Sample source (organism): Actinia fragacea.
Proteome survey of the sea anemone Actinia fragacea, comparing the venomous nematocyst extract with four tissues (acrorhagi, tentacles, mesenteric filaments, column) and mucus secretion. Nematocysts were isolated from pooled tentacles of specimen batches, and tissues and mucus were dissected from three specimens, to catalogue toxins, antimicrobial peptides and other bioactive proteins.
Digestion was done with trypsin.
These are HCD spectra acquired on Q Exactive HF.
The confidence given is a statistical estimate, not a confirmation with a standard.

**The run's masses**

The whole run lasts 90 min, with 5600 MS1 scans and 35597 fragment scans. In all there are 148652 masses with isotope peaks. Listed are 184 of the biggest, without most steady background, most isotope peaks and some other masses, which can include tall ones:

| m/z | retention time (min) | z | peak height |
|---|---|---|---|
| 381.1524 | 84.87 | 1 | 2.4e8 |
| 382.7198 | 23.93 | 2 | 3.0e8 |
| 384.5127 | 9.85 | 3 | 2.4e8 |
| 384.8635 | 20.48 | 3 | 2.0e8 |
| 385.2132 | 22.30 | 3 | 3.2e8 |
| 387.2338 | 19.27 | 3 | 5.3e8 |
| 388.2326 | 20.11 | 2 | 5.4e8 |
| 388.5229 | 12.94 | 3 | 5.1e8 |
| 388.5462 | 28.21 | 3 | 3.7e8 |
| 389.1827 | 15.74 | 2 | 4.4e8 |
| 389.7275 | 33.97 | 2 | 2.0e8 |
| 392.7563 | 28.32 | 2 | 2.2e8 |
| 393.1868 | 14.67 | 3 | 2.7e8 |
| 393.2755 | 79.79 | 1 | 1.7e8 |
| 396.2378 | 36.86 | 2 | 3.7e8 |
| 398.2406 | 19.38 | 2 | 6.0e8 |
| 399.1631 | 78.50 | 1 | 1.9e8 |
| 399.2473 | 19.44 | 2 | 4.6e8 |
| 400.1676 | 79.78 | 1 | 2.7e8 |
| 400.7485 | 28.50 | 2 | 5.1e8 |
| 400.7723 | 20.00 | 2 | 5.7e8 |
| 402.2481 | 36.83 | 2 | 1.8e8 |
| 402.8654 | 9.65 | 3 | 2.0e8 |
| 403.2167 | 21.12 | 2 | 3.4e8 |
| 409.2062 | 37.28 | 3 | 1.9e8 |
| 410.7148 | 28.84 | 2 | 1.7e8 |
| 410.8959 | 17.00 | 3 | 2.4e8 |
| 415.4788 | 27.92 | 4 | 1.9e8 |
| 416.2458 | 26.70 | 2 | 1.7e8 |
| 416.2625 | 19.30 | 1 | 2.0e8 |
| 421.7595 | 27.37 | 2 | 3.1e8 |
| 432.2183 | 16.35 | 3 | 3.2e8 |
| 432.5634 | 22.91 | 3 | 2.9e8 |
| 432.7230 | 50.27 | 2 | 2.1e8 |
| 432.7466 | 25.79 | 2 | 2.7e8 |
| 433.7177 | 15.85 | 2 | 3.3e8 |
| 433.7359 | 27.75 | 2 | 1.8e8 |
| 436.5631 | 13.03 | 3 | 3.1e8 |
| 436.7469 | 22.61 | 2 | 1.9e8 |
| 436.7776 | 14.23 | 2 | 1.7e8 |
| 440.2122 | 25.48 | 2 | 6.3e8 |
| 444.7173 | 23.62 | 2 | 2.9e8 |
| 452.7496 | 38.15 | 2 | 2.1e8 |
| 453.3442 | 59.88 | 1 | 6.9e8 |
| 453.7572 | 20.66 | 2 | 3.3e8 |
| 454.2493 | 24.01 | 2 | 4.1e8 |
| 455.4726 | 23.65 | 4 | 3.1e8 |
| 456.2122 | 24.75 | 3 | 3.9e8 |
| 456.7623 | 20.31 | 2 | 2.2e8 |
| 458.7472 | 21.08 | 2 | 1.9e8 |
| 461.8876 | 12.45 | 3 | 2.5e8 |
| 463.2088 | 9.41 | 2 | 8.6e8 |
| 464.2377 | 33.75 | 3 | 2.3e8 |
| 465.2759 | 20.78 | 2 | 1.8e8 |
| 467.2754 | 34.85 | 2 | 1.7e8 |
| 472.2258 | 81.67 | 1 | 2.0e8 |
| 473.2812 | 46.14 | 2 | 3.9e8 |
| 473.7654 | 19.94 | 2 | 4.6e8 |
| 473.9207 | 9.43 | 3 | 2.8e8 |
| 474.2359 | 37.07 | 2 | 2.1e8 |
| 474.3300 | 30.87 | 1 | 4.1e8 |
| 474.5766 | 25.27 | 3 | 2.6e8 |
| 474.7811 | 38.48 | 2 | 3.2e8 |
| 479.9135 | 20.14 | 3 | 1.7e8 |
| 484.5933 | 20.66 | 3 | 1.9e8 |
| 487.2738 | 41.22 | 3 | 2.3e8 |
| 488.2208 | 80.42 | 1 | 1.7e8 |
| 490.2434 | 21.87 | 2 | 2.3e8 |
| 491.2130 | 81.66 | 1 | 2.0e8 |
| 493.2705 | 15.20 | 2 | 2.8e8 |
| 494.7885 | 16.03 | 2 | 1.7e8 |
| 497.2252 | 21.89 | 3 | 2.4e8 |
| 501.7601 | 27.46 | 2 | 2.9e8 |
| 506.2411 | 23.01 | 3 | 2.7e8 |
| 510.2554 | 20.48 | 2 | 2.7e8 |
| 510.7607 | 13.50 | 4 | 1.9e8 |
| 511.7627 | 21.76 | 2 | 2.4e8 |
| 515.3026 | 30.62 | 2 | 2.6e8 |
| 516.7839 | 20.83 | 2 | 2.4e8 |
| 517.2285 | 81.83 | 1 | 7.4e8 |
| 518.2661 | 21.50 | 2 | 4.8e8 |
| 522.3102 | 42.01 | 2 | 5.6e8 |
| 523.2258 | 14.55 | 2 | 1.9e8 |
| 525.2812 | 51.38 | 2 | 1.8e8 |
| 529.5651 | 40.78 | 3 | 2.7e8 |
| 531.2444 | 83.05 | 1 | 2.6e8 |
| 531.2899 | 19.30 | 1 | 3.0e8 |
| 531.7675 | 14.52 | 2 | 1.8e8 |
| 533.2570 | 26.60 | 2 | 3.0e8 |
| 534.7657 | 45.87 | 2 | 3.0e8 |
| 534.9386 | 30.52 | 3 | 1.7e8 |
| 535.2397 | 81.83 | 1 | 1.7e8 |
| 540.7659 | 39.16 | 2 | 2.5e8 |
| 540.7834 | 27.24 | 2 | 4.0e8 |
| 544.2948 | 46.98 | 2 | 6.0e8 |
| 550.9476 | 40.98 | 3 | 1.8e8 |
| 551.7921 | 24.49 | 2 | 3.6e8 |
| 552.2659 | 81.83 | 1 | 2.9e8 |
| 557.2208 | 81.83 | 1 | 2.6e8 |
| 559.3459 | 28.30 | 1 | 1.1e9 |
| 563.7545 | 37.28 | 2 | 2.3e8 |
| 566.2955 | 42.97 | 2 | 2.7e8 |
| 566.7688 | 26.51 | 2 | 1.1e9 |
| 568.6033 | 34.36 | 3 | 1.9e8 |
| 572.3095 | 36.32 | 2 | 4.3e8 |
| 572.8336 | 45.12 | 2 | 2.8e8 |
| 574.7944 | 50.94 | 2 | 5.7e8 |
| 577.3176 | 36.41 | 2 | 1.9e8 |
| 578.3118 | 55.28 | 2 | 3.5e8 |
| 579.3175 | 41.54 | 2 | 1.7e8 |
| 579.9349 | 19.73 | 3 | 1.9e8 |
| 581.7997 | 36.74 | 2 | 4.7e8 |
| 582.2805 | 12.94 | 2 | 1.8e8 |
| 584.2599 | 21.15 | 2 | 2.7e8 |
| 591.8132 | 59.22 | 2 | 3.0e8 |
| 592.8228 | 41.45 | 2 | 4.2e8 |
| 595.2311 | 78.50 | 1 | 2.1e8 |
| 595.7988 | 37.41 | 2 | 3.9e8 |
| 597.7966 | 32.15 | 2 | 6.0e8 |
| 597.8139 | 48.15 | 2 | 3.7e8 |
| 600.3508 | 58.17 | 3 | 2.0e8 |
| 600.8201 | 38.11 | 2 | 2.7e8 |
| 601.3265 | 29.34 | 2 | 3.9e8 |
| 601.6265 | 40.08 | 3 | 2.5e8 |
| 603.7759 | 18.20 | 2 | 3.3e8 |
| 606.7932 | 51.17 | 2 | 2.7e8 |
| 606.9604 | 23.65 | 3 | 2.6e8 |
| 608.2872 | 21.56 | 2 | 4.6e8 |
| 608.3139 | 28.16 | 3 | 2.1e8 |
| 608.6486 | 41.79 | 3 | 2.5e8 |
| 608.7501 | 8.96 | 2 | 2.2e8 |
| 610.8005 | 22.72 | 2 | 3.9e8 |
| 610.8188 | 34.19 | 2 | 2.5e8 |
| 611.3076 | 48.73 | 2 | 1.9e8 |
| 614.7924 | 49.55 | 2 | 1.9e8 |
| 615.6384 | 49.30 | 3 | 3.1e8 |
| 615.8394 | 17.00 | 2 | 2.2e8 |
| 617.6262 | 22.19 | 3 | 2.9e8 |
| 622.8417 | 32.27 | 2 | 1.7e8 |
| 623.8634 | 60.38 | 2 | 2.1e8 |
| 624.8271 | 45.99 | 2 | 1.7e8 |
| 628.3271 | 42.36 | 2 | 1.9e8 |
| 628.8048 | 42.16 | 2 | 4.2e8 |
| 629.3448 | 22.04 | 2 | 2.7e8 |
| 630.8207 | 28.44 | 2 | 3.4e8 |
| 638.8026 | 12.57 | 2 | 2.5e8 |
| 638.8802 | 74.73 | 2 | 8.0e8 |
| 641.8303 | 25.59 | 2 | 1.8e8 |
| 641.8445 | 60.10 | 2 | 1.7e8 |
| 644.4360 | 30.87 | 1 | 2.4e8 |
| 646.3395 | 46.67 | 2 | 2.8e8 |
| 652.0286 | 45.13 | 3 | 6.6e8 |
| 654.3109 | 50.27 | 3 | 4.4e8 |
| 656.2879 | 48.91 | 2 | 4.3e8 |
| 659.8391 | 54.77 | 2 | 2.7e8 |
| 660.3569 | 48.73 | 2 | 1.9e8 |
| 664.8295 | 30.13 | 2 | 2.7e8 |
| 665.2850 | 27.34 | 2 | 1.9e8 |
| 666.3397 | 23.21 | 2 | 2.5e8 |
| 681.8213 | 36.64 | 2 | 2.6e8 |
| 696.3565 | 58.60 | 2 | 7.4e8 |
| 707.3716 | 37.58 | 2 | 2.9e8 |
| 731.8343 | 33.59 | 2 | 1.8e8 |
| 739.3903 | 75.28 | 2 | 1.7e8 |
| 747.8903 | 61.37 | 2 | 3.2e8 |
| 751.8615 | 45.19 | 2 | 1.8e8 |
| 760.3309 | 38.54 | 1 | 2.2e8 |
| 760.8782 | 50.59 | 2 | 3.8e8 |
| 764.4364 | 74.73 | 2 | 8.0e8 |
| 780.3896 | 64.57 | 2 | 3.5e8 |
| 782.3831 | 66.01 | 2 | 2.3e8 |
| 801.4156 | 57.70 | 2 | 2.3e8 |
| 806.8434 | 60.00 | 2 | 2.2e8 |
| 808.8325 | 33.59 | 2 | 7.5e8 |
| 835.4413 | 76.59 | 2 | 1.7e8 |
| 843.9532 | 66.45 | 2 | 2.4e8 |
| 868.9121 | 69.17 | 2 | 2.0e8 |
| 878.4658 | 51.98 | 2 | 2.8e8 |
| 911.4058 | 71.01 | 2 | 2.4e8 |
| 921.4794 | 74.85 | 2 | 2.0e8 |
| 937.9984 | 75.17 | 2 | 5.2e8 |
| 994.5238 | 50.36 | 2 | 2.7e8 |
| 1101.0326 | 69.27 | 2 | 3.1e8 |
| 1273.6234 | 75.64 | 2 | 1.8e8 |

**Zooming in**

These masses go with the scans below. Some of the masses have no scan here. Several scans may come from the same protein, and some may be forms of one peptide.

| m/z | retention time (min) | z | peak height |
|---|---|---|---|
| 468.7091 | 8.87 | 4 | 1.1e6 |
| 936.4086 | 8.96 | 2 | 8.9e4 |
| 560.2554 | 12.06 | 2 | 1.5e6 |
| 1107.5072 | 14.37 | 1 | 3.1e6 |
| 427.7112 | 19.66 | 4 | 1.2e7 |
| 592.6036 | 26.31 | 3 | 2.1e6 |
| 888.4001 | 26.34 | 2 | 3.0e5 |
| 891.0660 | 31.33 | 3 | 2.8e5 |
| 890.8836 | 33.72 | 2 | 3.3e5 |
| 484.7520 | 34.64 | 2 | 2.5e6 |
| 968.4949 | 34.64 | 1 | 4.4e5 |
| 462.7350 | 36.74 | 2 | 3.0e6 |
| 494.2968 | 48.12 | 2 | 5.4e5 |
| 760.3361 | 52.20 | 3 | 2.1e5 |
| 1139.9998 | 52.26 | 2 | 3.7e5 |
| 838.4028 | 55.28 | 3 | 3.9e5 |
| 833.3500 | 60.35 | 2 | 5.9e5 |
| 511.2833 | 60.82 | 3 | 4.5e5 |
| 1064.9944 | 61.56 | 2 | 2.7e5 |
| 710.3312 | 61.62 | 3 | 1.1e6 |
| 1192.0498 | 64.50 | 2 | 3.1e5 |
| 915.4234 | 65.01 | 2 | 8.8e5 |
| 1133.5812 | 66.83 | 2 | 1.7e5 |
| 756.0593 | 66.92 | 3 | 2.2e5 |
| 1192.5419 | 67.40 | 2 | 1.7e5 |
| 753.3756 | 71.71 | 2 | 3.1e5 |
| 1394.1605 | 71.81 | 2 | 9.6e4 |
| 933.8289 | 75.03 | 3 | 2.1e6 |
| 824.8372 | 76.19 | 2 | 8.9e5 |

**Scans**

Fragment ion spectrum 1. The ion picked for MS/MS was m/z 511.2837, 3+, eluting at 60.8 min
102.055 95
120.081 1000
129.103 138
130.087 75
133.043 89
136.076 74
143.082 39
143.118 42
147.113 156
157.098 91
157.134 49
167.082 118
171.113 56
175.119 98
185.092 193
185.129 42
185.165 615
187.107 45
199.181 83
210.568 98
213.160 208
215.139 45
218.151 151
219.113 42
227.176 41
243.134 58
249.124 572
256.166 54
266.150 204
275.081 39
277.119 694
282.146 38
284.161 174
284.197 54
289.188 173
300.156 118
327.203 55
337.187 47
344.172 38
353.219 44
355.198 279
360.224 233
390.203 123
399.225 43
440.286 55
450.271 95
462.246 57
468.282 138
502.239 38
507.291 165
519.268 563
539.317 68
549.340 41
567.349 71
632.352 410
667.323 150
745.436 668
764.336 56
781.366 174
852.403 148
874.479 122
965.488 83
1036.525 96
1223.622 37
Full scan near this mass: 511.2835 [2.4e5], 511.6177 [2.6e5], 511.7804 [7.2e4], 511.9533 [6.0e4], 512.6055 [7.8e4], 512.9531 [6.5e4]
Matches:
- VLPSVALANC(+57.02)FAAAK (confident)
From: Uncharacterized protein LOC116302554 (LOC116302554, A0A6P8IME2, Actinia tenebrosa)
Labelled peaks:
- immonium F, 120.081
- y1-H2O, 129.103
- y1-NH3, 130.087
- immonium C(cam), 133.043
- y1, 147.113
- a2, 185.165
- b2, 213.160
- y2, 218.151
- int(ALA), 256.166
- int(PSV-H2O), 266.150
- int(PSV), 284.161
- int(VAL), 284.197
- y3, 289.188
- int(PSVA), 355.198
- y4, 360.224
- int(PSVAL), 468.282
- y5, 507.291
- int(PSVALA), 539.317
- b6-H2O, 549.340
- b6, 567.349
- y6, 667.323
- y7-NH3, 764.336
- y7, 781.366
- y8, 852.403
- y9, 965.488
- y10, 1036.525

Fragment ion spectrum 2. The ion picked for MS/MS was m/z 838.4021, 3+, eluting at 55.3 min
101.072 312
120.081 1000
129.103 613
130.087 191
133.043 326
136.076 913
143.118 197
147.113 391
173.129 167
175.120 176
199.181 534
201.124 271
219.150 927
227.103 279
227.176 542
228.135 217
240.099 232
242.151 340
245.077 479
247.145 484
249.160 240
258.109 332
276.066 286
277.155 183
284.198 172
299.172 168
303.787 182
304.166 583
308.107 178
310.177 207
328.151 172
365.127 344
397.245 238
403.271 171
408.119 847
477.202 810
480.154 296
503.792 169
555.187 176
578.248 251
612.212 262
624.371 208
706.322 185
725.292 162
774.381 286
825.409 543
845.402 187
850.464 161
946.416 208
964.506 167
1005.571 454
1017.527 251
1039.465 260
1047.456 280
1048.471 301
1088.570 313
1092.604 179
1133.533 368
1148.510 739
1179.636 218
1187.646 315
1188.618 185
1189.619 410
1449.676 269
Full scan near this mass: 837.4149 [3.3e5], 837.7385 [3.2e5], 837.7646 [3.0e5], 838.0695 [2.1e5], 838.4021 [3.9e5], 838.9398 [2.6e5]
Matches:
- VFGIQYDGEC(+57.02)YSSPNGLSVYKK isolated at M+2 (tentative)
- VFGIQ(+0.98)YDGEC(+57.02)YSSPNGLSVYKK isolated at M+1 (tentative)
The 1 Da shift has two readings: isotope or deamidation.
From: Uncharacterized protein LOC116302554 (LOC116302554, A0A6P8IME2, Actinia tenebrosa)
Labelled peaks for the first candidate:
- immonium Q, 101.072
- immonium F, 120.081
- y1-H2O, 129.103
- y1-NH3, 130.087
- immonium C(cam), 133.043
- immonium Y, 136.076
- y1, 147.113
- a2, 219.150
- b2, 247.145
- int(GIQ), 299.172
- b3, 304.166
- y5, 624.371
- y9, 1005.571
- y18-NH3++, 1039.465
- y10, 1092.604
- y11, 1179.636

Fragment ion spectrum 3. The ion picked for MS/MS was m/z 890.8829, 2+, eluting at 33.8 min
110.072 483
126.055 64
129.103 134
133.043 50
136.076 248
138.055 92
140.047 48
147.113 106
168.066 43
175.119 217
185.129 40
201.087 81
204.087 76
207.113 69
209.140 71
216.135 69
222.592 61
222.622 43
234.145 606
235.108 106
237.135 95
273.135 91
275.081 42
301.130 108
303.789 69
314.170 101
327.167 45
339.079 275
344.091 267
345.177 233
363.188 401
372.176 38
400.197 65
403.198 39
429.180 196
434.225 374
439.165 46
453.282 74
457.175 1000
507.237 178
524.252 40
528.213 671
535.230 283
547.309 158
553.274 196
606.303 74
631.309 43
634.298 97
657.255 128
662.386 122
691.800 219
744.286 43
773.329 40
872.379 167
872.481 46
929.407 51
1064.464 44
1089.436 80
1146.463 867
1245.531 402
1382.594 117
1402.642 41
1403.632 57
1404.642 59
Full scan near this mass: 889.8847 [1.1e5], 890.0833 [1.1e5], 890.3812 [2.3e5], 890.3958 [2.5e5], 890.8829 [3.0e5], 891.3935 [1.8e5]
Matches:
- AYYHVGC(+57.02)FNDNTYR isolated at M+1 (confident)
From: Uncharacterized protein LOC116302554 (LOC116302554, A0A6P8IME2, Actinia tenebrosa)
Labelled peaks:
- immonium H, 110.072
- immonium C(cam), 133.043
- immonium Y, 136.076
- y1, 175.119
- a2, 207.113
- b2, 235.108
- int(YHV), 400.197
- a4, 507.237
- b4, 535.230
- y4, 553.274
- a5, 606.303
- b5, 634.298
- y11++, 691.800
- y12++, 773.329
- y7, 929.407
- y8, 1089.436
- y9, 1146.463
- y10, 1245.531
- y11, 1382.594

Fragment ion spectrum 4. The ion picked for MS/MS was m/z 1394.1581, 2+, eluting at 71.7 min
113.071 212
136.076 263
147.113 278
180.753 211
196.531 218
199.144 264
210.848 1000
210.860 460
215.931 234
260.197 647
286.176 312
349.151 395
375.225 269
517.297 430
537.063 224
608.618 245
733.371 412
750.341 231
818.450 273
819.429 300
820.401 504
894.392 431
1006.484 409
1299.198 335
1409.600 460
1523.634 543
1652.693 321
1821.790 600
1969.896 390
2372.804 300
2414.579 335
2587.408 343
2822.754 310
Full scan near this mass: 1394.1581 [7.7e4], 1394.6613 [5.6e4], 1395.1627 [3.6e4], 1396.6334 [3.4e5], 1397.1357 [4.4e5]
Matches:
- VVSLGYQAFGLQNGGEC(+57.02)WSSEAADIK isolated at M+1 (leaning)
- VVSLGYQ(+0.98)AFGLQNGGEC(+57.02)WSSEAADIK (doubtful)
- VVSLGYQAFGLQN(+0.98)GGEC(+57.02)WSSEAADIK (doubtful)
- VVSLGYQAFGLQ(+0.98)NGGEC(+57.02)WSSEAADIK (doubtful)
The 1 Da shift has two readings: isotope or deamidation.
From: Uncharacterized protein LOC116302554 (LOC116302554, A0A6P8IME2, Actinia tenebrosa)
Labelled peaks for the first candidate:
- immonium Y, 136.076
- y1, 147.113
- b2, 199.144
- y2, 260.197
- b3, 286.176
- int(GYQ), 349.151
- y3, 375.225
- y5, 517.297
- y7, 733.371
- b8, 818.450
- y8, 820.401
- y9, 1006.484
- y13, 1409.600
- y14, 1523.634
- y17, 1821.790

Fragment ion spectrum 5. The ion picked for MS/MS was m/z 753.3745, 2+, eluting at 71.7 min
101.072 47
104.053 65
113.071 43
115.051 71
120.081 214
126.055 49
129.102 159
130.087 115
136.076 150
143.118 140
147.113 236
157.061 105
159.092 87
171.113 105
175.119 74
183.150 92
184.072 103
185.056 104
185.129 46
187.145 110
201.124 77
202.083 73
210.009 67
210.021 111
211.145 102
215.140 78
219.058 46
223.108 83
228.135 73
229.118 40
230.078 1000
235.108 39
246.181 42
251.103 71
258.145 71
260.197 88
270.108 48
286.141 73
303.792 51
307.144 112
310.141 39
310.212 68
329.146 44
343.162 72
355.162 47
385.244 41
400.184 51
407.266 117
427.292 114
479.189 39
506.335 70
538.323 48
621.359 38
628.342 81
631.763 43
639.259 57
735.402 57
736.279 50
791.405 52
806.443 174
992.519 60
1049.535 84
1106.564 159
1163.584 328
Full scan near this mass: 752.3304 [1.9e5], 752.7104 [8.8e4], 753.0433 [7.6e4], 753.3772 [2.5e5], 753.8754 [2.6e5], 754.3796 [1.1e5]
Matches:
- NN(+0.98)LGGGWANDVFIK (tentative)
- N(+0.98)NLGGGWANDVFIK (tentative)
Same sequence; the site is what is uncertain.
From: Uncharacterized protein LOC116302554 (LOC116302554, A0A6P8IME2, Actinia tenebrosa)
Labelled peaks for the first candidate:
- int(GG), 115.051
- immonium F, 120.081
- y1-H2O, 129.102
- y1-NH3, 130.087
- int(LG-CO), 143.118
- y1, 147.113
- immonium W, 159.092
- int(LG), 171.113
- int(N(+0.98)L-CO), 201.124
- a2, 202.083
- int(LGG), 228.135
- int(N(+0.98)L), 229.118
- b2, 230.078
- y2, 260.197
- int(N(+0.98)LG), 286.141
- int(NDV), 329.146
- b3, 343.162
- b4, 400.184
- y3, 407.266
- y4, 506.335
- y5, 621.359
- y6, 735.402
- y7, 806.443
- y8, 992.519
- y9, 1049.535
- y10, 1106.564
- y11, 1163.584

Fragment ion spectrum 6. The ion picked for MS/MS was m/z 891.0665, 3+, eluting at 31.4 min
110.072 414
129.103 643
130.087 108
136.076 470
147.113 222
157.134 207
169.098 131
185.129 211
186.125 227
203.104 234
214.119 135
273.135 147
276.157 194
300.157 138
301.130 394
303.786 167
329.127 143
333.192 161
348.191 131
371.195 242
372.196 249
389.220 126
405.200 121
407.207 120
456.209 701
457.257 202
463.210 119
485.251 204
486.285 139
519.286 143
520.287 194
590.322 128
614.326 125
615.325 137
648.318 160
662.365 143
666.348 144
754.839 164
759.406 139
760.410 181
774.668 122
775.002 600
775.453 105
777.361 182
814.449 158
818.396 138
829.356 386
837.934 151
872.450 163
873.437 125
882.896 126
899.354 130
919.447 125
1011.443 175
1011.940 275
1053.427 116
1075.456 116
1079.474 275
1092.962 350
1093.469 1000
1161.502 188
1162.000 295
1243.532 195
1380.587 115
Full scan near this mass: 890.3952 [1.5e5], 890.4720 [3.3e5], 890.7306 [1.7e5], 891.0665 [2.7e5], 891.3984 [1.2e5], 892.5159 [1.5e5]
Matches:
- AIYHYEQAADYYRGEESTSSSNK isolated at M+2 (leaning)
- AIYHYEQAADYYRGEESTSSSN(+0.98)K isolated at M+1 (doubtful)
The 1 Da shift has two readings: isotope or deamidation.
From: Alpha-soluble NSF attachment protein-like (LOC116298444, A0A6P8IBE6, Actinia tenebrosa)
Labelled peaks for the first candidate:
- immonium H, 110.072
- y1-H2O, 129.103
- y1-NH3, 130.087
- immonium Y, 136.076
- y1, 147.113
- a2, 157.134
- b2, 185.129
- b3, 348.191
- a4, 457.257
- b4, 485.251
- b5, 648.318
- y20+++, 774.668
- y20+++ isotope, 775.002
- b6, 777.361
- y16++, 882.896
- y18++, 1011.443
- y18++ isotope, 1011.940
- y19++, 1092.962
- y19++ isotope, 1093.469
- b20++, 1161.502
- b20++ isotope, 1162.000

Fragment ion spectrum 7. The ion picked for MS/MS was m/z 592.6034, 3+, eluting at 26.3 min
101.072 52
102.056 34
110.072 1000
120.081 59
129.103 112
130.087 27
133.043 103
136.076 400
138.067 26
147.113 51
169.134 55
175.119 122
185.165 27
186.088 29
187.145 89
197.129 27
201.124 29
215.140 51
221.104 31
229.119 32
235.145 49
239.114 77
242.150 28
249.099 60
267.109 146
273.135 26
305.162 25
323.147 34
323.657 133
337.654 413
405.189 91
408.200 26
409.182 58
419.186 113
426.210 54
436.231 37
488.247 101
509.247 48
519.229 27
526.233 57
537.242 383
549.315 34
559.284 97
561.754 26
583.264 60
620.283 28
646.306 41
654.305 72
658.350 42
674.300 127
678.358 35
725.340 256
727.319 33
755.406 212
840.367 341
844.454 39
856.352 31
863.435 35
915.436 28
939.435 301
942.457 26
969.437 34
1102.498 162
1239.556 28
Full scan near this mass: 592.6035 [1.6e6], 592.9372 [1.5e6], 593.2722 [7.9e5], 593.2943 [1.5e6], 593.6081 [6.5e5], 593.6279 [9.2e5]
Matches:
- HEAAQHYVDAATC(+57.02)FR (confident)
From: Alpha-soluble NSF attachment protein-like (LOC116298444, A0A6P8IBE6, Actinia tenebrosa)
Labelled peaks:
- immonium Q, 101.072
- immonium E, 102.056
- immonium H, 110.072
- immonium F, 120.081
- immonium C(cam), 133.043
- immonium Y, 136.076
- y1, 175.119
- a2, 239.114
- b2-H2O, 249.099
- b2, 267.109
- y2-NH3, 305.162
- b6++, 337.654
- int(AAQH), 408.200
- b4, 409.182
- b7++, 419.186
- a5, 509.247
- b5-H2O, 519.229
- b9++, 526.233
- b5, 537.242
- b10++, 561.754
- y4, 583.264
- y10++, 620.283
- a6, 646.306
- y5, 654.305
- b6, 674.300
- y6, 725.340
- y7, 840.367
- y8, 939.435
- y9, 1102.498
- y10, 1239.556
Probable second peptide in the scan: GQHLLEGQC(+57.02)PVAPSER (3+), giving b2 186.088, b3 323.147, b4 436.231, y4 488.247, b5 549.315, y5 559.284, y6 658.350, b6 678.358, y7 755.406, b8 863.435, y8 915.436

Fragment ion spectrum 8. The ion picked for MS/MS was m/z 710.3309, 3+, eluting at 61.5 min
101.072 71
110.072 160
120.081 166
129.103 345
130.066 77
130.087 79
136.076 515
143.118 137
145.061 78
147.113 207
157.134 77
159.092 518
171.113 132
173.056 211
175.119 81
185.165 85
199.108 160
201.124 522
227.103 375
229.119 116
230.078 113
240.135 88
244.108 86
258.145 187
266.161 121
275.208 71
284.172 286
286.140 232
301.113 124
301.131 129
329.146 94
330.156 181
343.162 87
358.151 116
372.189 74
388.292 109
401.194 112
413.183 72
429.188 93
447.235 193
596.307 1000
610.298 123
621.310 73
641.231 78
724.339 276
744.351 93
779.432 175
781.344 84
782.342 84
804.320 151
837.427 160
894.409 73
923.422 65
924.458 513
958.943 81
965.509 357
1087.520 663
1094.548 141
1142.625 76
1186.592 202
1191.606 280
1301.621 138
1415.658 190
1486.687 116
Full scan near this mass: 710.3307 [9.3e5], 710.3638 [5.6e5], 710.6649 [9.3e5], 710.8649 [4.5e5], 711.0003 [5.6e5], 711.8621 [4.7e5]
Matches:
- DGLGGGWANDVYSINYYHK (confident)
From: Uncharacterized protein LOC116302554 (LOC116302554, A0A6P8IME2, Actinia tenebrosa)
Labelled peaks:
- immonium H, 110.072
- y1-H2O, 129.103
- y1-NH3, 130.087
- immonium Y, 136.076
- int(GL-CO), 143.118
- a2, 145.061
- y1, 147.113
- immonium W, 159.092
- int(GL), 171.113
- b2, 173.056
- int(SI), 201.124
- int(ND), 230.078
- int(GW), 244.108
- a3, 258.145
- y2-H2O, 266.161
- y2, 284.172
- b3, 286.140
- int(AND), 301.113
- int(YH), 301.131
- int(NDV), 329.146
- b4, 343.162
- int(GGGW), 358.151
- int(GWAN), 429.188
- y3, 447.235
- y4, 610.298
- y5, 724.339
- y6, 837.427
- y7, 924.458
- y8, 1087.520
- y9, 1186.592
- y10, 1301.621
- y11, 1415.658
- y12, 1486.687

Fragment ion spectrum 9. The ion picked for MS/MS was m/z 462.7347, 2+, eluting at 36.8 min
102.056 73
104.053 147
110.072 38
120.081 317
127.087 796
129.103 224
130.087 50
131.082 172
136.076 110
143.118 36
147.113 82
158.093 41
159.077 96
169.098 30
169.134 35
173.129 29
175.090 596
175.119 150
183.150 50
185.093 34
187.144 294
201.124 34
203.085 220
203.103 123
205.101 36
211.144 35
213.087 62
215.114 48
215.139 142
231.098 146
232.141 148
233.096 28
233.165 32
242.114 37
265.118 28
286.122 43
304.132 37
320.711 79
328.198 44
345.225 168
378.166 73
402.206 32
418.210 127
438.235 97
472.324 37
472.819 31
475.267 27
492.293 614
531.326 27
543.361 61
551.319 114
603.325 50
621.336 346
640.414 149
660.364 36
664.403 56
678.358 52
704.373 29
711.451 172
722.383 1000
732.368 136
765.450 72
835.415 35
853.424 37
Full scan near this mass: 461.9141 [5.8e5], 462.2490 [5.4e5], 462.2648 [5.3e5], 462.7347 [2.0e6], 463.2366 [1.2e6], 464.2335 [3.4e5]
Matches:
- AMTEFLGR (confident)
From: Uncharacterized protein LOC116302554 (LOC116302554, A0A6P8IME2, Actinia tenebrosa)
Labelled peaks:
- immonium E, 102.056
- immonium M, 104.053
- immonium F, 120.081
- y1-NH3, 158.093
- a2, 175.090
- y1, 175.119
- b2, 203.085
- int(TE-CO), 203.103
- int(MT-CO), 205.101
- int(TE-H2O), 213.087
- y2-NH3, 215.114
- int(TE), 231.098
- y2, 232.141
- int(MT), 233.096
- b3-H2O, 286.122
- b3, 304.132
- y3-NH3, 328.198
- y3, 345.225
- int(TEF), 378.166
- y7-H2O++, 418.210
- y4-NH3, 475.267
- y4, 492.293
- y5-H2O, 603.325
- y5, 621.336
- y6-H2O, 704.373
- y6, 722.383
- y7-H2O, 835.415
- y7, 853.424

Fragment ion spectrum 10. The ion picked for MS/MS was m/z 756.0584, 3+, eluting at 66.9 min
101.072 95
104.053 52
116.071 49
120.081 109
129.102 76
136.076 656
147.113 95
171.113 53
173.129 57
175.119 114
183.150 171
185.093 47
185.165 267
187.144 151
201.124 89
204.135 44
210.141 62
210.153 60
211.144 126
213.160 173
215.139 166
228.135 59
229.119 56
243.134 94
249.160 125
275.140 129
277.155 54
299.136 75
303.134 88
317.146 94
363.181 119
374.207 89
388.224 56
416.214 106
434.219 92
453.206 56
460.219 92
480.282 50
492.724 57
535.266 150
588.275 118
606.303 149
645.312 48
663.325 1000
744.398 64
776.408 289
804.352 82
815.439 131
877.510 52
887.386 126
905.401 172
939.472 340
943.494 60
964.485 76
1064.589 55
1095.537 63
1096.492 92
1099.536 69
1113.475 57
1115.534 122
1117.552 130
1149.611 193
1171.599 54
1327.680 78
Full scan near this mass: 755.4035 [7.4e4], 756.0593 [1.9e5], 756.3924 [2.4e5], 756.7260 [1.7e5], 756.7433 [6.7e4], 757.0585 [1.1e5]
Matches:
- LVPSFQQSETPIYLGATAGMR (confident)
From: Ectonucleoside triphosphate diphosphohydrolase 2-like (LOC116307007, A0A6P8J723, Actinia tenebrosa)
Labelled peaks:
- immonium Q, 101.072
- immonium M, 104.053
- immonium F, 120.081
- immonium Y, 136.076
- int(LG), 171.113
- y1, 175.119
- int(PI-CO), 183.150
- int(PS), 185.093
- a2, 185.165
- int(PI), 211.144
- b2, 213.160
- int(IY-CO), 249.160
- int(IY), 277.155
- y3, 363.181
- int(PIY), 374.207
- y4, 434.219
- int(PSFQ), 460.219
- y5, 535.266
- int(PSFQQ), 588.275
- y6, 606.303
- y7-H2O, 645.312
- y7, 663.325
- y8, 776.408
- y9, 939.472
- b10-H2O, 1099.536
- b10, 1117.552
- y11, 1149.611
- b12, 1327.680

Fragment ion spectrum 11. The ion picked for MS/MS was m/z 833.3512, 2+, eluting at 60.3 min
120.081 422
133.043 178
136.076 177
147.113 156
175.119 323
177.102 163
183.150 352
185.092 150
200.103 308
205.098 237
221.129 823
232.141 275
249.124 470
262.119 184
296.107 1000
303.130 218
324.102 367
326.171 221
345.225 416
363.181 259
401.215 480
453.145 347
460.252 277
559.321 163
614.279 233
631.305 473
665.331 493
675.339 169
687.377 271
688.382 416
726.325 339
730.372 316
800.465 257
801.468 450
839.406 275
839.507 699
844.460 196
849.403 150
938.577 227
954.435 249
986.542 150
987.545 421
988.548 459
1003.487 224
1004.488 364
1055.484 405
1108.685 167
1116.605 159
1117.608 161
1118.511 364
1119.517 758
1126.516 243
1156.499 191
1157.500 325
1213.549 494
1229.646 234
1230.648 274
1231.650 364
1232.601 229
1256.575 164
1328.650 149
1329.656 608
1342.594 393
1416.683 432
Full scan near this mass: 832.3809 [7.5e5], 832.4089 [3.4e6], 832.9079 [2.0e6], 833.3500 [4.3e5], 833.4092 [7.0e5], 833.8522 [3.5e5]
Matches:
- C(+57.02)YESATDIFTDMGR (confident)
From: Alpha-soluble NSF attachment protein-like (LOC116298444, A0A6P8IBE6, Actinia tenebrosa)
Labelled peaks:
- immonium F, 120.081
- a1, 133.043
- immonium Y, 136.076
- y1, 175.119
- y2, 232.141
- a2, 296.107
- b2, 324.102
- y3, 363.181
- b3, 453.145
- y6, 726.325
- y7, 839.406
- y8, 954.435
- y9, 1055.484
- y10, 1126.516
- y11, 1213.549
- y12, 1342.594

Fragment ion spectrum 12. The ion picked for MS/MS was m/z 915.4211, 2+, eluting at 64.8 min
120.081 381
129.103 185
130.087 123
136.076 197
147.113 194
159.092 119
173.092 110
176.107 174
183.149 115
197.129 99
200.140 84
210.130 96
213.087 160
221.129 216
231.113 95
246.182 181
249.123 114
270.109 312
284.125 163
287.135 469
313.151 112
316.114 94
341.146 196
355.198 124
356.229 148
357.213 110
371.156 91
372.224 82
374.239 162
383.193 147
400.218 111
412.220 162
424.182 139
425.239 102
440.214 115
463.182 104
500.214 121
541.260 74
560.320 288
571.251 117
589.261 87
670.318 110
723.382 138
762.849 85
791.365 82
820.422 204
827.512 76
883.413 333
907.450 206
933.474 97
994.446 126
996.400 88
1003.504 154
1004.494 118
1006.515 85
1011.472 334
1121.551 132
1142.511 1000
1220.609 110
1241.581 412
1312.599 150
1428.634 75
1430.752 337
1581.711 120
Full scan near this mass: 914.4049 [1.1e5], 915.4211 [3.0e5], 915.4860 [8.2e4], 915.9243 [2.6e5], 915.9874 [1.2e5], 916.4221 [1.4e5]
Matches:
- FTGPDAVMQC(+57.02)YWQVK (confident)
From: Uncharacterized protein LOC116302554 (LOC116302554, A0A6P8IME2, Actinia tenebrosa)
Labelled peaks:
- immonium F, 120.081
- y1-H2O, 129.103
- y1-NH3, 130.087
- immonium Y, 136.076
- y1, 147.113
- immonium W, 159.092
- int(PD), 213.087
- a2, 221.129
- b2-H2O, 231.113
- y2, 246.182
- b2, 249.123
- int(GPD), 270.109
- int(PDA), 284.125
- int(GPDA), 341.146
- y3-H2O, 356.229
- y3-NH3, 357.213
- int(TGPD), 371.156
- y3, 374.239
- int(PDAV), 383.193
- b5-H2O, 500.214
- y4, 560.320
- b6-H2O, 571.251
- b6, 589.261
- b7-H2O, 670.318
- y5, 723.382
- y12++, 762.849
- y13++, 791.365
- y6, 883.413
- y7-NH3, 994.446
- y7, 1011.472
- y8, 1142.511
- y9, 1241.581
- y13, 1581.711

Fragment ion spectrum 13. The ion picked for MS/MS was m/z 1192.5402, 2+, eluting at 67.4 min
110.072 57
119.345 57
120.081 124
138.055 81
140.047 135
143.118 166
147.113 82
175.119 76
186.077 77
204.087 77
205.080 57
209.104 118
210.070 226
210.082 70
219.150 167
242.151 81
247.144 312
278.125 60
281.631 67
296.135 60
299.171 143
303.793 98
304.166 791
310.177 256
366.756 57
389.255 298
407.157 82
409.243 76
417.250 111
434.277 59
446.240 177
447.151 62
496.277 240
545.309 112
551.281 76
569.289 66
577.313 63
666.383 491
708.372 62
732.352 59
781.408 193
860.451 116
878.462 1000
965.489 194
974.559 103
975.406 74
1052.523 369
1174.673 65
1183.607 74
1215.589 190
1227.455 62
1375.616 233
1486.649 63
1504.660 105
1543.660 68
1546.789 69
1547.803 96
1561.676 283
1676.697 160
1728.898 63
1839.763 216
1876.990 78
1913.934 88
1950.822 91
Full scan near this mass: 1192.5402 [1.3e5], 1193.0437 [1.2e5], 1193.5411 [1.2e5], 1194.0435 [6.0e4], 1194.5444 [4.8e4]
Matches:
- VFGIQYDGEC(+57.02)YSSPN(+0.98)GLSVYK (confident)
From: Uncharacterized protein LOC116302554 (LOC116302554, A0A6P8IME2, Actinia tenebrosa)
Labelled peaks:
- immonium F, 120.081
- y1, 147.113
- a2, 219.150
- int(IQ), 242.151
- b2, 247.144
- int(GIQ), 299.171
- b3, 304.166
- y2, 310.177
- a4, 389.255
- int(QYD), 407.157
- y3, 409.243
- b4, 417.250
- int(FGIQ), 446.240
- y4, 496.277
- b5, 545.309
- int(PN(+0.98)GLSV), 569.289
- y6, 666.383
- b6, 708.372
- y7, 781.408
- y8-H2O, 860.451
- y8, 878.462
- y9, 965.489
- y17-H2O++, 975.406
- y10, 1052.523
- y11, 1215.589
- y12, 1375.616
- y13-H2O, 1486.649
- y13, 1504.660
- y14-H2O, 1543.660
- y14, 1561.676
- y15, 1676.697
- y16, 1839.763
- y17-NH3, 1950.822

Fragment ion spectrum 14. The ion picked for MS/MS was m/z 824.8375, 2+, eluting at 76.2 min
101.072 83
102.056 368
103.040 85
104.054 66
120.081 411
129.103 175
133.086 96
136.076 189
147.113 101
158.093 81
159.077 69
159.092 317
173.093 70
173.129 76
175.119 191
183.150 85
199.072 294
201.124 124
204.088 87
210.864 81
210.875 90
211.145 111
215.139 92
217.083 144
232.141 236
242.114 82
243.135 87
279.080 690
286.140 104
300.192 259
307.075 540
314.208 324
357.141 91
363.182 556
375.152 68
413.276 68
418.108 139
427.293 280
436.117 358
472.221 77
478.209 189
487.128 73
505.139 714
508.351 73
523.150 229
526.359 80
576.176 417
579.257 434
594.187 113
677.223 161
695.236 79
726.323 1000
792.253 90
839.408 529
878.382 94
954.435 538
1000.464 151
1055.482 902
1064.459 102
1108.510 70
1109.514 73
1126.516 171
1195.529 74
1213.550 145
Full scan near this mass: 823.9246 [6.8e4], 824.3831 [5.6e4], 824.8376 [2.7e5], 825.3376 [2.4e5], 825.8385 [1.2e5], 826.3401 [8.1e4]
Relative to scan 11, this peptide measures about 17.03 Da lighter. Shared peaks include that scan's y2, y3, y6, y7, y8, y9, y10 and y11. Moved by the same mass: scan 11's b2 to 307.075, b3 to 436.117.
Matches:
- C(+39.99)YESATDIFTDMGR (leaning)
From: Alpha-soluble NSF attachment protein-like (LOC116298444, A0A6P8IBE6, Actinia tenebrosa), if the peptide is right
Labelled peaks:
- immonium E, 102.056
- immonium M, 104.054
- immonium F, 120.081
- immonium Y, 136.076
- y1-NH3, 158.093
- int(SA), 159.077
- int(AT), 173.093
- y1, 175.119
- int(ES-H2O), 199.072
- int(ES), 217.083
- y2, 232.141
- a2, 279.080
- b2, 307.075
- y3, 363.182
- int(SATD), 375.152
- b3-H2O, 418.108
- b3, 436.117
- y4, 478.209
- b4-H2O, 505.139
- b4, 523.150
- b5-H2O, 576.176
- y5, 579.257
- b5, 594.187
- b6-H2O, 677.223
- b6, 695.236
- y6, 726.323
- b7-H2O, 792.253
- y7, 839.408
- y8, 954.435
- y9, 1055.482
- y10-H2O, 1108.510
- y10-H2O isotope, 1109.514
- y10, 1126.516
- y11, 1213.550

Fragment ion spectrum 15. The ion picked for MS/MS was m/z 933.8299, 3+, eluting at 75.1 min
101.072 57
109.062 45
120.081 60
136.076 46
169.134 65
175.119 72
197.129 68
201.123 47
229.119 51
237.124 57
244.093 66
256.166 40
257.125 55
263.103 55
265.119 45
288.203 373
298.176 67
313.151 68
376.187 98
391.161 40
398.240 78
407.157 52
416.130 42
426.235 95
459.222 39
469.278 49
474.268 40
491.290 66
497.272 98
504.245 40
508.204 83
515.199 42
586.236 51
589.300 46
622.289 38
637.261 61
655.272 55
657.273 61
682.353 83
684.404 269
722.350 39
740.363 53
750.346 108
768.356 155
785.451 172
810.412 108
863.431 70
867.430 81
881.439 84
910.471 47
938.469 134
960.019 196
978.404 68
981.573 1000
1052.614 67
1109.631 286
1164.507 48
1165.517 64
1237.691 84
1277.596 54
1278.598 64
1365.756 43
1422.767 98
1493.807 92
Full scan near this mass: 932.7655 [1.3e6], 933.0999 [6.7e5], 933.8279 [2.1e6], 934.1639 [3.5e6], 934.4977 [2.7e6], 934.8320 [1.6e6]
Matches:
- TYQDFLIPTGGIAGGAQGAPVTPIADIR (leaning)
Labelled peaks:
- immonium Q, 101.072
- immonium F, 120.081
- immonium Y, 136.076
- int(PV-CO), 169.134
- y1, 175.119
- int(PV), 197.129
- int(VT), 201.123
- int(DI), 229.119
- a2, 237.124
- int(QD), 244.093
- int(GAQ), 257.125
- int(DF), 263.103
- b2, 265.119
- y2, 288.203
- int(PVT), 298.176
- int(PTGG), 313.151
- int(DFL), 376.187
- int(QDF), 391.161
- int(YQD), 407.157
- int(PTGGI), 426.235
- y4, 474.268
- y9++, 491.290
- int(PTGGIA), 497.272
- int(QDFL), 504.245
- b4, 508.204
- b5-H2O, 637.261
- b5, 655.272
- y6, 684.404
- a6, 740.363
- b6-H2O, 750.346
- b6, 768.356
- y7, 785.451
- b7-H2O, 863.431
- b7, 881.439
- y21++, 960.019
- y9, 981.573
- y10, 1052.614
- y11, 1109.631
- y12, 1237.691
- y14, 1365.756
- y15, 1422.767
- y16, 1493.807

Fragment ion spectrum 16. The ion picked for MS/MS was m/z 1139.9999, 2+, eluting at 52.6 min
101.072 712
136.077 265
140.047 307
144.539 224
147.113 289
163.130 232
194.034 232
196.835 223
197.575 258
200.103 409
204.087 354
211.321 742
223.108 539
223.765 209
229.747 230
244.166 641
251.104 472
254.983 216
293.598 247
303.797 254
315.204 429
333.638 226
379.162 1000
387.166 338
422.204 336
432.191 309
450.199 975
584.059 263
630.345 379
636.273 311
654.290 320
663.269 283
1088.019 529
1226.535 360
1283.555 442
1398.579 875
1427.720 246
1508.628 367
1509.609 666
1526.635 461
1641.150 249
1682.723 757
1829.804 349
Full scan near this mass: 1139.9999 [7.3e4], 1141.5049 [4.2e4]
Matches:
- SYQAFGVQN(+0.98)GGDC(+57.02)YTSIDAPK (confident)
From: Uncharacterized protein LOC116302554 (LOC116302554, A0A6P8IME2, Actinia tenebrosa)
Labelled peaks:
- immonium Q, 101.072
- immonium Y, 136.077
- y1, 147.113
- int(QA), 200.103
- a2, 223.108
- y2, 244.166
- b2, 251.104
- y3, 315.204
- b3, 379.162
- a4, 422.204
- b4-H2O, 432.191
- b4, 450.199
- y6, 630.345
- b6-H2O, 636.273
- b6, 654.290
- y11, 1226.535
- y12, 1283.555
- y13, 1398.579
- y14-H2O, 1508.628
- y14-NH3, 1509.609
- y14, 1526.635
- y16, 1682.723
- y17, 1829.804

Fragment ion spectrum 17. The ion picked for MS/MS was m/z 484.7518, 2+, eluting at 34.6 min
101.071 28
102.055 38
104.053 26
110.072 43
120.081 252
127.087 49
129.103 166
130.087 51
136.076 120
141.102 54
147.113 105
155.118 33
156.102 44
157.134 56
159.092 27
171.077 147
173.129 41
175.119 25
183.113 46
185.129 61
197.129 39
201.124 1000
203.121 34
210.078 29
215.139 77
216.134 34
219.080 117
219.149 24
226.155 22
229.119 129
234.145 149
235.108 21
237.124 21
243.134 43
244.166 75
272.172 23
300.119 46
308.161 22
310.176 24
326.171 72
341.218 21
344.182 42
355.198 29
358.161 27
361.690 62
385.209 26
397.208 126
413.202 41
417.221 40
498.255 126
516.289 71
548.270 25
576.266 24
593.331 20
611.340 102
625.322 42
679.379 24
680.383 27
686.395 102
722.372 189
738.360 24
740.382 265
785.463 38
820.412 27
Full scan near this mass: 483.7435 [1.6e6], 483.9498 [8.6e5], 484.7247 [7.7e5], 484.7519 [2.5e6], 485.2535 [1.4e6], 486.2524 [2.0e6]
Matches:
- DIELTYSK (confident)
From: Uncharacterized protein LOC116302554 (LOC116302554, A0A6P8IME2, Actinia tenebrosa)
Labelled peaks:
- immonium E, 102.055
- y1-H2O, 129.103
- y1-NH3, 130.087
- immonium Y, 136.076
- y1, 147.113
- int(LT-H2O), 197.129
- a2, 201.124
- int(LT), 215.139
- y2-H2O, 216.134
- b2, 229.119
- y2, 234.145
- int(IE), 243.134
- int(ELT-H2O), 326.171
- int(ELT), 344.182
- b3, 358.161
- y6-H2O++, 361.690
- y3, 397.208
- y4, 498.255
- y5-H2O, 593.331
- y5, 611.340
- y6-H2O, 722.372
- y6, 740.382

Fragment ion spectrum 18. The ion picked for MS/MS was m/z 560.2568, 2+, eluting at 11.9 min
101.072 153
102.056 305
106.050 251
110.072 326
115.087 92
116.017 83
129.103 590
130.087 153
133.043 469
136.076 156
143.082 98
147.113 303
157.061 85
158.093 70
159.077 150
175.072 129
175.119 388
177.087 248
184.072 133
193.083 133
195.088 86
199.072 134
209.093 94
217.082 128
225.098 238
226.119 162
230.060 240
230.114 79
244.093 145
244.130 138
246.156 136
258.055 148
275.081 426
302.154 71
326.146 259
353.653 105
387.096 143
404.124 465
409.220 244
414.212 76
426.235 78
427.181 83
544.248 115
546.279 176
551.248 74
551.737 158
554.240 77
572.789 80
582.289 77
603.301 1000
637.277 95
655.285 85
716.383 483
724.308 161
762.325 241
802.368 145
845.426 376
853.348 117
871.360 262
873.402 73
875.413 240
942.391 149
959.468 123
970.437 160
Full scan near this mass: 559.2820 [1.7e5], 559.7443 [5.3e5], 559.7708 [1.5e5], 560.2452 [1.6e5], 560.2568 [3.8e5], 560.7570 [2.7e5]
Matches:
- C(+57.02)NEIGHYAR (confident)
From: Cellular nucleic acid-binding protein-like (LOC116305876, A0A6P8IX35, Actinia tenebrosa)
Labelled peaks:
- immonium E, 102.056
- immonium H, 110.072
- a1, 133.043
- immonium Y, 136.076
- y1-NH3, 158.093
- y1, 175.119
- int(GH), 195.088
- int(NE), 244.093
- y2, 246.156
- b2-NH3, 258.055
- b2, 275.081
- y5++, 302.154
- b3-NH3, 387.096
- b3, 404.124
- y3, 409.220
- y7-H2O++, 414.212
- y4, 546.279
- precursor-H2O++, 551.248
- precursor-NH3++, 551.737
- y5, 603.301
- y6, 716.383
- y7, 845.426
- y8, 959.468

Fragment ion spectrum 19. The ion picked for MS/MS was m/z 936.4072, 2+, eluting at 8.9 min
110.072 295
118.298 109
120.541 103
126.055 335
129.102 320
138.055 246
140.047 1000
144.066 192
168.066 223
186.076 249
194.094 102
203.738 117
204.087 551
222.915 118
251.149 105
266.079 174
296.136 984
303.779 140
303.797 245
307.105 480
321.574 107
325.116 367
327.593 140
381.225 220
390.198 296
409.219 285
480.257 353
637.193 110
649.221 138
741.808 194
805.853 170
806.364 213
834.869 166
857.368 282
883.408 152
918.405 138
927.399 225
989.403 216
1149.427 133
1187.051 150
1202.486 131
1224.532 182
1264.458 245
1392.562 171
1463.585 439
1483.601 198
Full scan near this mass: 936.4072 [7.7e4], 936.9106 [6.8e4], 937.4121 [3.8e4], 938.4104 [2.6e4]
Matches:
- TGHIAKDC(+57.02)PEDEEKGGD(+14.02) (fairly confident)
From: Cellular nucleic acid-binding protein-like (LOC116305876, A0A6P8IX35, Actinia tenebrosa)
Labelled peaks:
- immonium H, 110.072
- int(HI), 251.149
- b3, 296.136
- a4, 381.225
- y4, 390.198
- b4, 409.219
- b5, 480.257
- b13++, 741.808
- b14++, 805.853
- y15++, 857.368
- b8, 883.408
- precursor-H2O++, 927.399
- y9, 989.403
- y10, 1149.427
- b11, 1224.532
- y11, 1264.458
- y12, 1392.562
- y13, 1463.585

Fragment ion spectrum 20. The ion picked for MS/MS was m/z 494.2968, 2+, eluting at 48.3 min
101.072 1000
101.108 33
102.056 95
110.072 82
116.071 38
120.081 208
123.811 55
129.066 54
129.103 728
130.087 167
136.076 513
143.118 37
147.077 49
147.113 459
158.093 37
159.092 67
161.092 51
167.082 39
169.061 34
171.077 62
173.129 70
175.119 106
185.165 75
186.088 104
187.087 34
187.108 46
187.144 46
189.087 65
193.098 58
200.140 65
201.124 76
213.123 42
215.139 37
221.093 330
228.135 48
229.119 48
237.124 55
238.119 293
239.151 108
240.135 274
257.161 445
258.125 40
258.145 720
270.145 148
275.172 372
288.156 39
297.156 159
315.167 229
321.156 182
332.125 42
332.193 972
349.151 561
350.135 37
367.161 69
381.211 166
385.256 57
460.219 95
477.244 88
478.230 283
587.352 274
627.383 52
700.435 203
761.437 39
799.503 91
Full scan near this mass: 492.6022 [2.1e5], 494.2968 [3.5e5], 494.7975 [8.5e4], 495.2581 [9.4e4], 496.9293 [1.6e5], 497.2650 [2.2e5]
Matches:
- STVIGLLER (fairly confident)
From: ABC transporter B family member 1-like (LOC116291951, A0A6P8HGS3, Actinia tenebrosa)
Labelled peaks:
- immonium E, 102.056
- y1-NH3, 158.093
- a2, 161.092
- b2-H2O, 171.077
- y1, 175.119
- b2, 189.087
- b3-H2O, 270.145
- b3, 288.156
- y5, 587.352
- y6, 700.435
- y7, 799.503

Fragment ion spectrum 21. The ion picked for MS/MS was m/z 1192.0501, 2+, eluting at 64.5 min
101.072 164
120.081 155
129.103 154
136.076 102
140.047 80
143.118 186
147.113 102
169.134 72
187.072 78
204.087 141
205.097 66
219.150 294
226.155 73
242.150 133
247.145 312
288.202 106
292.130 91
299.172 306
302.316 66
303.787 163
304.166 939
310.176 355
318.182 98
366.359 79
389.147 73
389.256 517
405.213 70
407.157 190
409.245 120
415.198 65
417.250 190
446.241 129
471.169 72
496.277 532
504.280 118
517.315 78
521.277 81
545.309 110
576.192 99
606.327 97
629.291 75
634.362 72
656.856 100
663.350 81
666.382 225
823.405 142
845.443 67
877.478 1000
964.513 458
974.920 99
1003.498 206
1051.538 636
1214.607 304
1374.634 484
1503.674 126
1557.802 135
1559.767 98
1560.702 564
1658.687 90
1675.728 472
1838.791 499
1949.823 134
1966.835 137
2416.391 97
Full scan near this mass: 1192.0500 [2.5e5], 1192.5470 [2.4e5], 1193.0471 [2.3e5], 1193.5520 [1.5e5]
Relative to scan 13, the neutral mass is about 0.98 Da lighter. The peaks in common include that scan's b3, b4, b5, y1, y2, y3, y4 and y6. Shifted by that mass: scan 13's y8 to 877.478, y9 to 964.513, y10 to 1051.538, y11 to 1214.607, y12 to 1374.634.
Matches:
- VFGIQYDGEC(+57.02)YSSPNGLSVYK (confident)
From: Uncharacterized protein LOC116302554 (LOC116302554, A0A6P8IME2, Actinia tenebrosa)
Labelled peaks:
- immonium Q, 101.072
- immonium F, 120.081
- y1-H2O, 129.103
- immonium Y, 136.076
- y1, 147.113
- int(GE), 187.072
- int(FG), 205.097
- a2, 219.150
- int(IQ), 242.150
- b2, 247.145
- int(QY), 292.130
- int(GIQ), 299.172
- b3, 304.166
- y2, 310.176
- int(FGI), 318.182
- a4, 389.256
- int(IQY), 405.213
- int(QYD), 407.157
- y3, 409.245
- b4, 417.250
- int(FGIQ), 446.241
- y4, 496.277
- a5, 517.315
- b5, 545.309
- y6, 666.382
- b7, 823.405
- y8, 877.478
- y9, 964.513
- y17-H2O++, 974.920
- y10, 1051.538
- y11, 1214.607
- y12, 1374.634
- y13, 1503.674
- y14, 1560.702
- y15-NH3, 1658.687
- y15, 1675.728
- y16, 1838.791
- y17-NH3, 1949.823
- y17, 1966.835

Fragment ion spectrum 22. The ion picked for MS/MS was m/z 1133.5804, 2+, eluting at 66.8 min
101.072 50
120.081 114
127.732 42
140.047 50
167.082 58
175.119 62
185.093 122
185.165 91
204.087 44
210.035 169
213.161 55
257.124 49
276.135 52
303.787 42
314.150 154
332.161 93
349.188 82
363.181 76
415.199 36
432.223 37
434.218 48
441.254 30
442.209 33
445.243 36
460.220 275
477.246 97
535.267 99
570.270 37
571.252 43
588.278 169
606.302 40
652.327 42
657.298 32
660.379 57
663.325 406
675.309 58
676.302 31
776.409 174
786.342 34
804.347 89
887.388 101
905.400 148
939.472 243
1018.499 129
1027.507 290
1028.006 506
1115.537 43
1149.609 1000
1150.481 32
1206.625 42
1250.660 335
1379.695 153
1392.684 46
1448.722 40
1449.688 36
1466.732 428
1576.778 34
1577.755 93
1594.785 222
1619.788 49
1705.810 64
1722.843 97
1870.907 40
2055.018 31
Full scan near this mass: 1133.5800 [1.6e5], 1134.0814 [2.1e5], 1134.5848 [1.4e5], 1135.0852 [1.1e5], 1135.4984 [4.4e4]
The same neutral mass as scan 10, in a different charge state and at about the same time. Shared peaks include scan 10's y3, y4, y5, y6, y7, y8, y9 and y11.
Matches:
- LVPSFQQSETPIYLGATAGMR (confident)
From: Ectonucleoside triphosphate diphosphohydrolase 2-like (LOC116307007, A0A6P8J723, Actinia tenebrosa)
Labelled peaks:
- immonium Q, 101.072
- immonium F, 120.081
- int(PS-H2O), 167.082
- y1, 175.119
- int(PS), 185.093
- a2, 185.165
- b2, 213.161
- int(QQ), 257.124
- int(FQ), 276.135
- int(PSF-H2O), 314.150
- int(PSF), 332.161
- y3, 363.181
- y4, 434.218
- int(PSFQ), 460.220
- y5, 535.267
- int(PSFQQ), 588.278
- y6, 606.302
- y7, 663.325
- int(PSFQQS), 675.309
- y8, 776.409
- y9, 939.472
- y19-H2O++, 1018.499
- y19++, 1027.507
- y19++ isotope, 1028.006
- y11, 1149.609
- y12, 1250.660
- y13, 1379.695
- y14-H2O, 1448.722
- y14, 1466.732
- y15-H2O, 1576.778
- y15-NH3, 1577.755
- y15, 1594.785
- y16-NH3, 1705.810
- y16, 1722.843

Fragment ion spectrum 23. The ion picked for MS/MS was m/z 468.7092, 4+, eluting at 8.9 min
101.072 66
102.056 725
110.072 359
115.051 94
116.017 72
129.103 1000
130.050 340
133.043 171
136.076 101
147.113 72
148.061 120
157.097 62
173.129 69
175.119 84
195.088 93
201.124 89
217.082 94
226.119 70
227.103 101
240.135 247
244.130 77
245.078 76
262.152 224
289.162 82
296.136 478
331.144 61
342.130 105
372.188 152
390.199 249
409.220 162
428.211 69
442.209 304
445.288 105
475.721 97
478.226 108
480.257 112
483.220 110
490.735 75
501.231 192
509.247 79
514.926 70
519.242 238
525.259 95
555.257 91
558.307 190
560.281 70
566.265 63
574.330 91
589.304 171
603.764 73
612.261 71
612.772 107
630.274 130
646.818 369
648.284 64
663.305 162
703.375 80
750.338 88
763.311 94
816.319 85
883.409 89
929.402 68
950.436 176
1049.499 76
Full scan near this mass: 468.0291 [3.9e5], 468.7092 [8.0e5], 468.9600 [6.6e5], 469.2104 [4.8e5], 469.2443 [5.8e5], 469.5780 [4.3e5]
Same neutral mass and time as scan 19, whose b3, b4, b5, b8 and y4 are here too. So it is probably the same peptide, although on its own this scan gives no match.
Matches: unidentified

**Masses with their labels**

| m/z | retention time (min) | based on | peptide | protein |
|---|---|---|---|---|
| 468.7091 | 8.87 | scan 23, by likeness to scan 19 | TGHIAKDC(+57.02)PEDEEKGGD(+14.02) | Cellular nucleic acid-binding protein-like (A0A6P8IX35) |
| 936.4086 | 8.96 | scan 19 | TGHIAKDC(+57.02)PEDEEKGGD(+14.02) | Cellular nucleic acid-binding protein-like (A0A6P8IX35) |
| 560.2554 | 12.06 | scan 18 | C(+57.02)NEIGHYAR | Cellular nucleic acid-binding protein-like (A0A6P8IX35) |
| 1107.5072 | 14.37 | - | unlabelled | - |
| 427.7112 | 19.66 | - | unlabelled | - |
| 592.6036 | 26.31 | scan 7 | HEAAQHYVDAATC(+57.02)FR | Alpha-soluble NSF attachment protein-like (A0A6P8IBE6) |
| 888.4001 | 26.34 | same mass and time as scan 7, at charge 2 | HEAAQHYVDAATC(+57.02)FR | Alpha-soluble NSF attachment protein-like (A0A6P8IBE6) |
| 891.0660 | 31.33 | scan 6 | AIYHYEQAADYYRGEESTSSSNK isolated at M+2 (uncertain) | Alpha-soluble NSF attachment protein-like (A0A6P8IBE6) |
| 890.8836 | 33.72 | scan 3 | AYYHVGC(+57.02)FNDNTYR isolated at M+1 | Uncharacterized protein LOC116302554 (A0A6P8IME2) |
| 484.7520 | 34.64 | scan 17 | DIELTYSK | Uncharacterized protein LOC116302554 (A0A6P8IME2) |
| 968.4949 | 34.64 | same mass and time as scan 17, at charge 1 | DIELTYSK | Uncharacterized protein LOC116302554 (A0A6P8IME2) |
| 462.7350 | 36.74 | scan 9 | AMTEFLGR | Uncharacterized protein LOC116302554 (A0A6P8IME2) |
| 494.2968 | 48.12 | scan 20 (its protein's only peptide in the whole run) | STVIGLLER | ABC transporter B family member 1-like (A0A6P8HGS3) (rests on one peptide) |
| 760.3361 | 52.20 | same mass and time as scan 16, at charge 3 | SYQAFGVQN(+0.98)GGDC(+57.02)YTSIDAPK | Uncharacterized protein LOC116302554 (A0A6P8IME2) |
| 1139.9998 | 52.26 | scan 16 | SYQAFGVQN(+0.98)GGDC(+57.02)YTSIDAPK | Uncharacterized protein LOC116302554 (A0A6P8IME2) |
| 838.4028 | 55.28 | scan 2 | VFGIQYDGEC(+57.02)YSSPNGLSVYKK isolated at M+2 (uncertain) | Uncharacterized protein LOC116302554 (A0A6P8IME2) |
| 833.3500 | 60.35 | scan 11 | C(+57.02)YESATDIFTDMGR | Alpha-soluble NSF attachment protein-like (A0A6P8IBE6) |
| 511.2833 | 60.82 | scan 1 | VLPSVALANC(+57.02)FAAAK | Uncharacterized protein LOC116302554 (A0A6P8IME2) |
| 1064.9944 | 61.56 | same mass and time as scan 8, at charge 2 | DGLGGGWANDVYSINYYHK | Uncharacterized protein LOC116302554 (A0A6P8IME2) |
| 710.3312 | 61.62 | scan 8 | DGLGGGWANDVYSINYYHK | Uncharacterized protein LOC116302554 (A0A6P8IME2) |
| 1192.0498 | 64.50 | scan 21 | VFGIQYDGEC(+57.02)YSSPNGLSVYK | Uncharacterized protein LOC116302554 (A0A6P8IME2) |
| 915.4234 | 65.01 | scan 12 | FTGPDAVMQC(+57.02)YWQVK | Uncharacterized protein LOC116302554 (A0A6P8IME2) |
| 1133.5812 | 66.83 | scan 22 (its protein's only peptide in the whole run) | LVPSFQQSETPIYLGATAGMR | Ectonucleoside triphosphate diphosphohydrolase 2-like (A0A6P8J723) (rests on one peptide) |
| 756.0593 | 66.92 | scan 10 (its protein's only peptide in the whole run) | LVPSFQQSETPIYLGATAGMR | Ectonucleoside triphosphate diphosphohydrolase 2-like (A0A6P8J723) (rests on one peptide) |
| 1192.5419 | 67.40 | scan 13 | VFGIQYDGEC(+57.02)YSSPN(+0.98)GLSVYK | Uncharacterized protein LOC116302554 (A0A6P8IME2) |
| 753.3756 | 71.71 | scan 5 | NN(+0.98)LGGGWANDVFIK (site uncertain) | Uncharacterized protein LOC116302554 (A0A6P8IME2) |
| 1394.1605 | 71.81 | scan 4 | VVSLGYQAFGLQNGGEC(+57.02)WSSEAADIK isolated at M+1 (uncertain) | Uncharacterized protein LOC116302554 (A0A6P8IME2) |
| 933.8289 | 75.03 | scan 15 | TYQDFLIPTGGIAGGAQGAPVTPIADIR (uncertain) | - |
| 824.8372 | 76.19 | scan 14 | C(+39.99)YESATDIFTDMGR (uncertain) | Alpha-soluble NSF attachment protein-like (A0A6P8IBE6), if the peptide is right |

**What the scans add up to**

- Scans 1, 2, 3, 4, 5, 8, 9, 12, 13, 16, 17 and 21: 11 peptides of Uncharacterized protein LOC116302554 (LOC116302554, A0A6P8IME2, Actinia tenebrosa). These scans cover residues 98-125, 147-172, 260-267, 276-294, 304-326, 329-349, 494-508 and 514-535 of its 645 residues.
- Scans 6, 7 and 11: 3 peptides of Alpha-soluble NSF attachment protein-like (LOC116298444, A0A6P8IBE6, Actinia tenebrosa). These scans cover residues 80-94, 104-117 and 142-164 of its 295 residues. Scan 14 may belong here too.
- Scans 18 and 19: 2 peptides of Cellular nucleic acid-binding protein-like (LOC116305876, A0A6P8IX35, Actinia tenebrosa). These scans cover residues 186-194 and 208-224 of its 224 residues.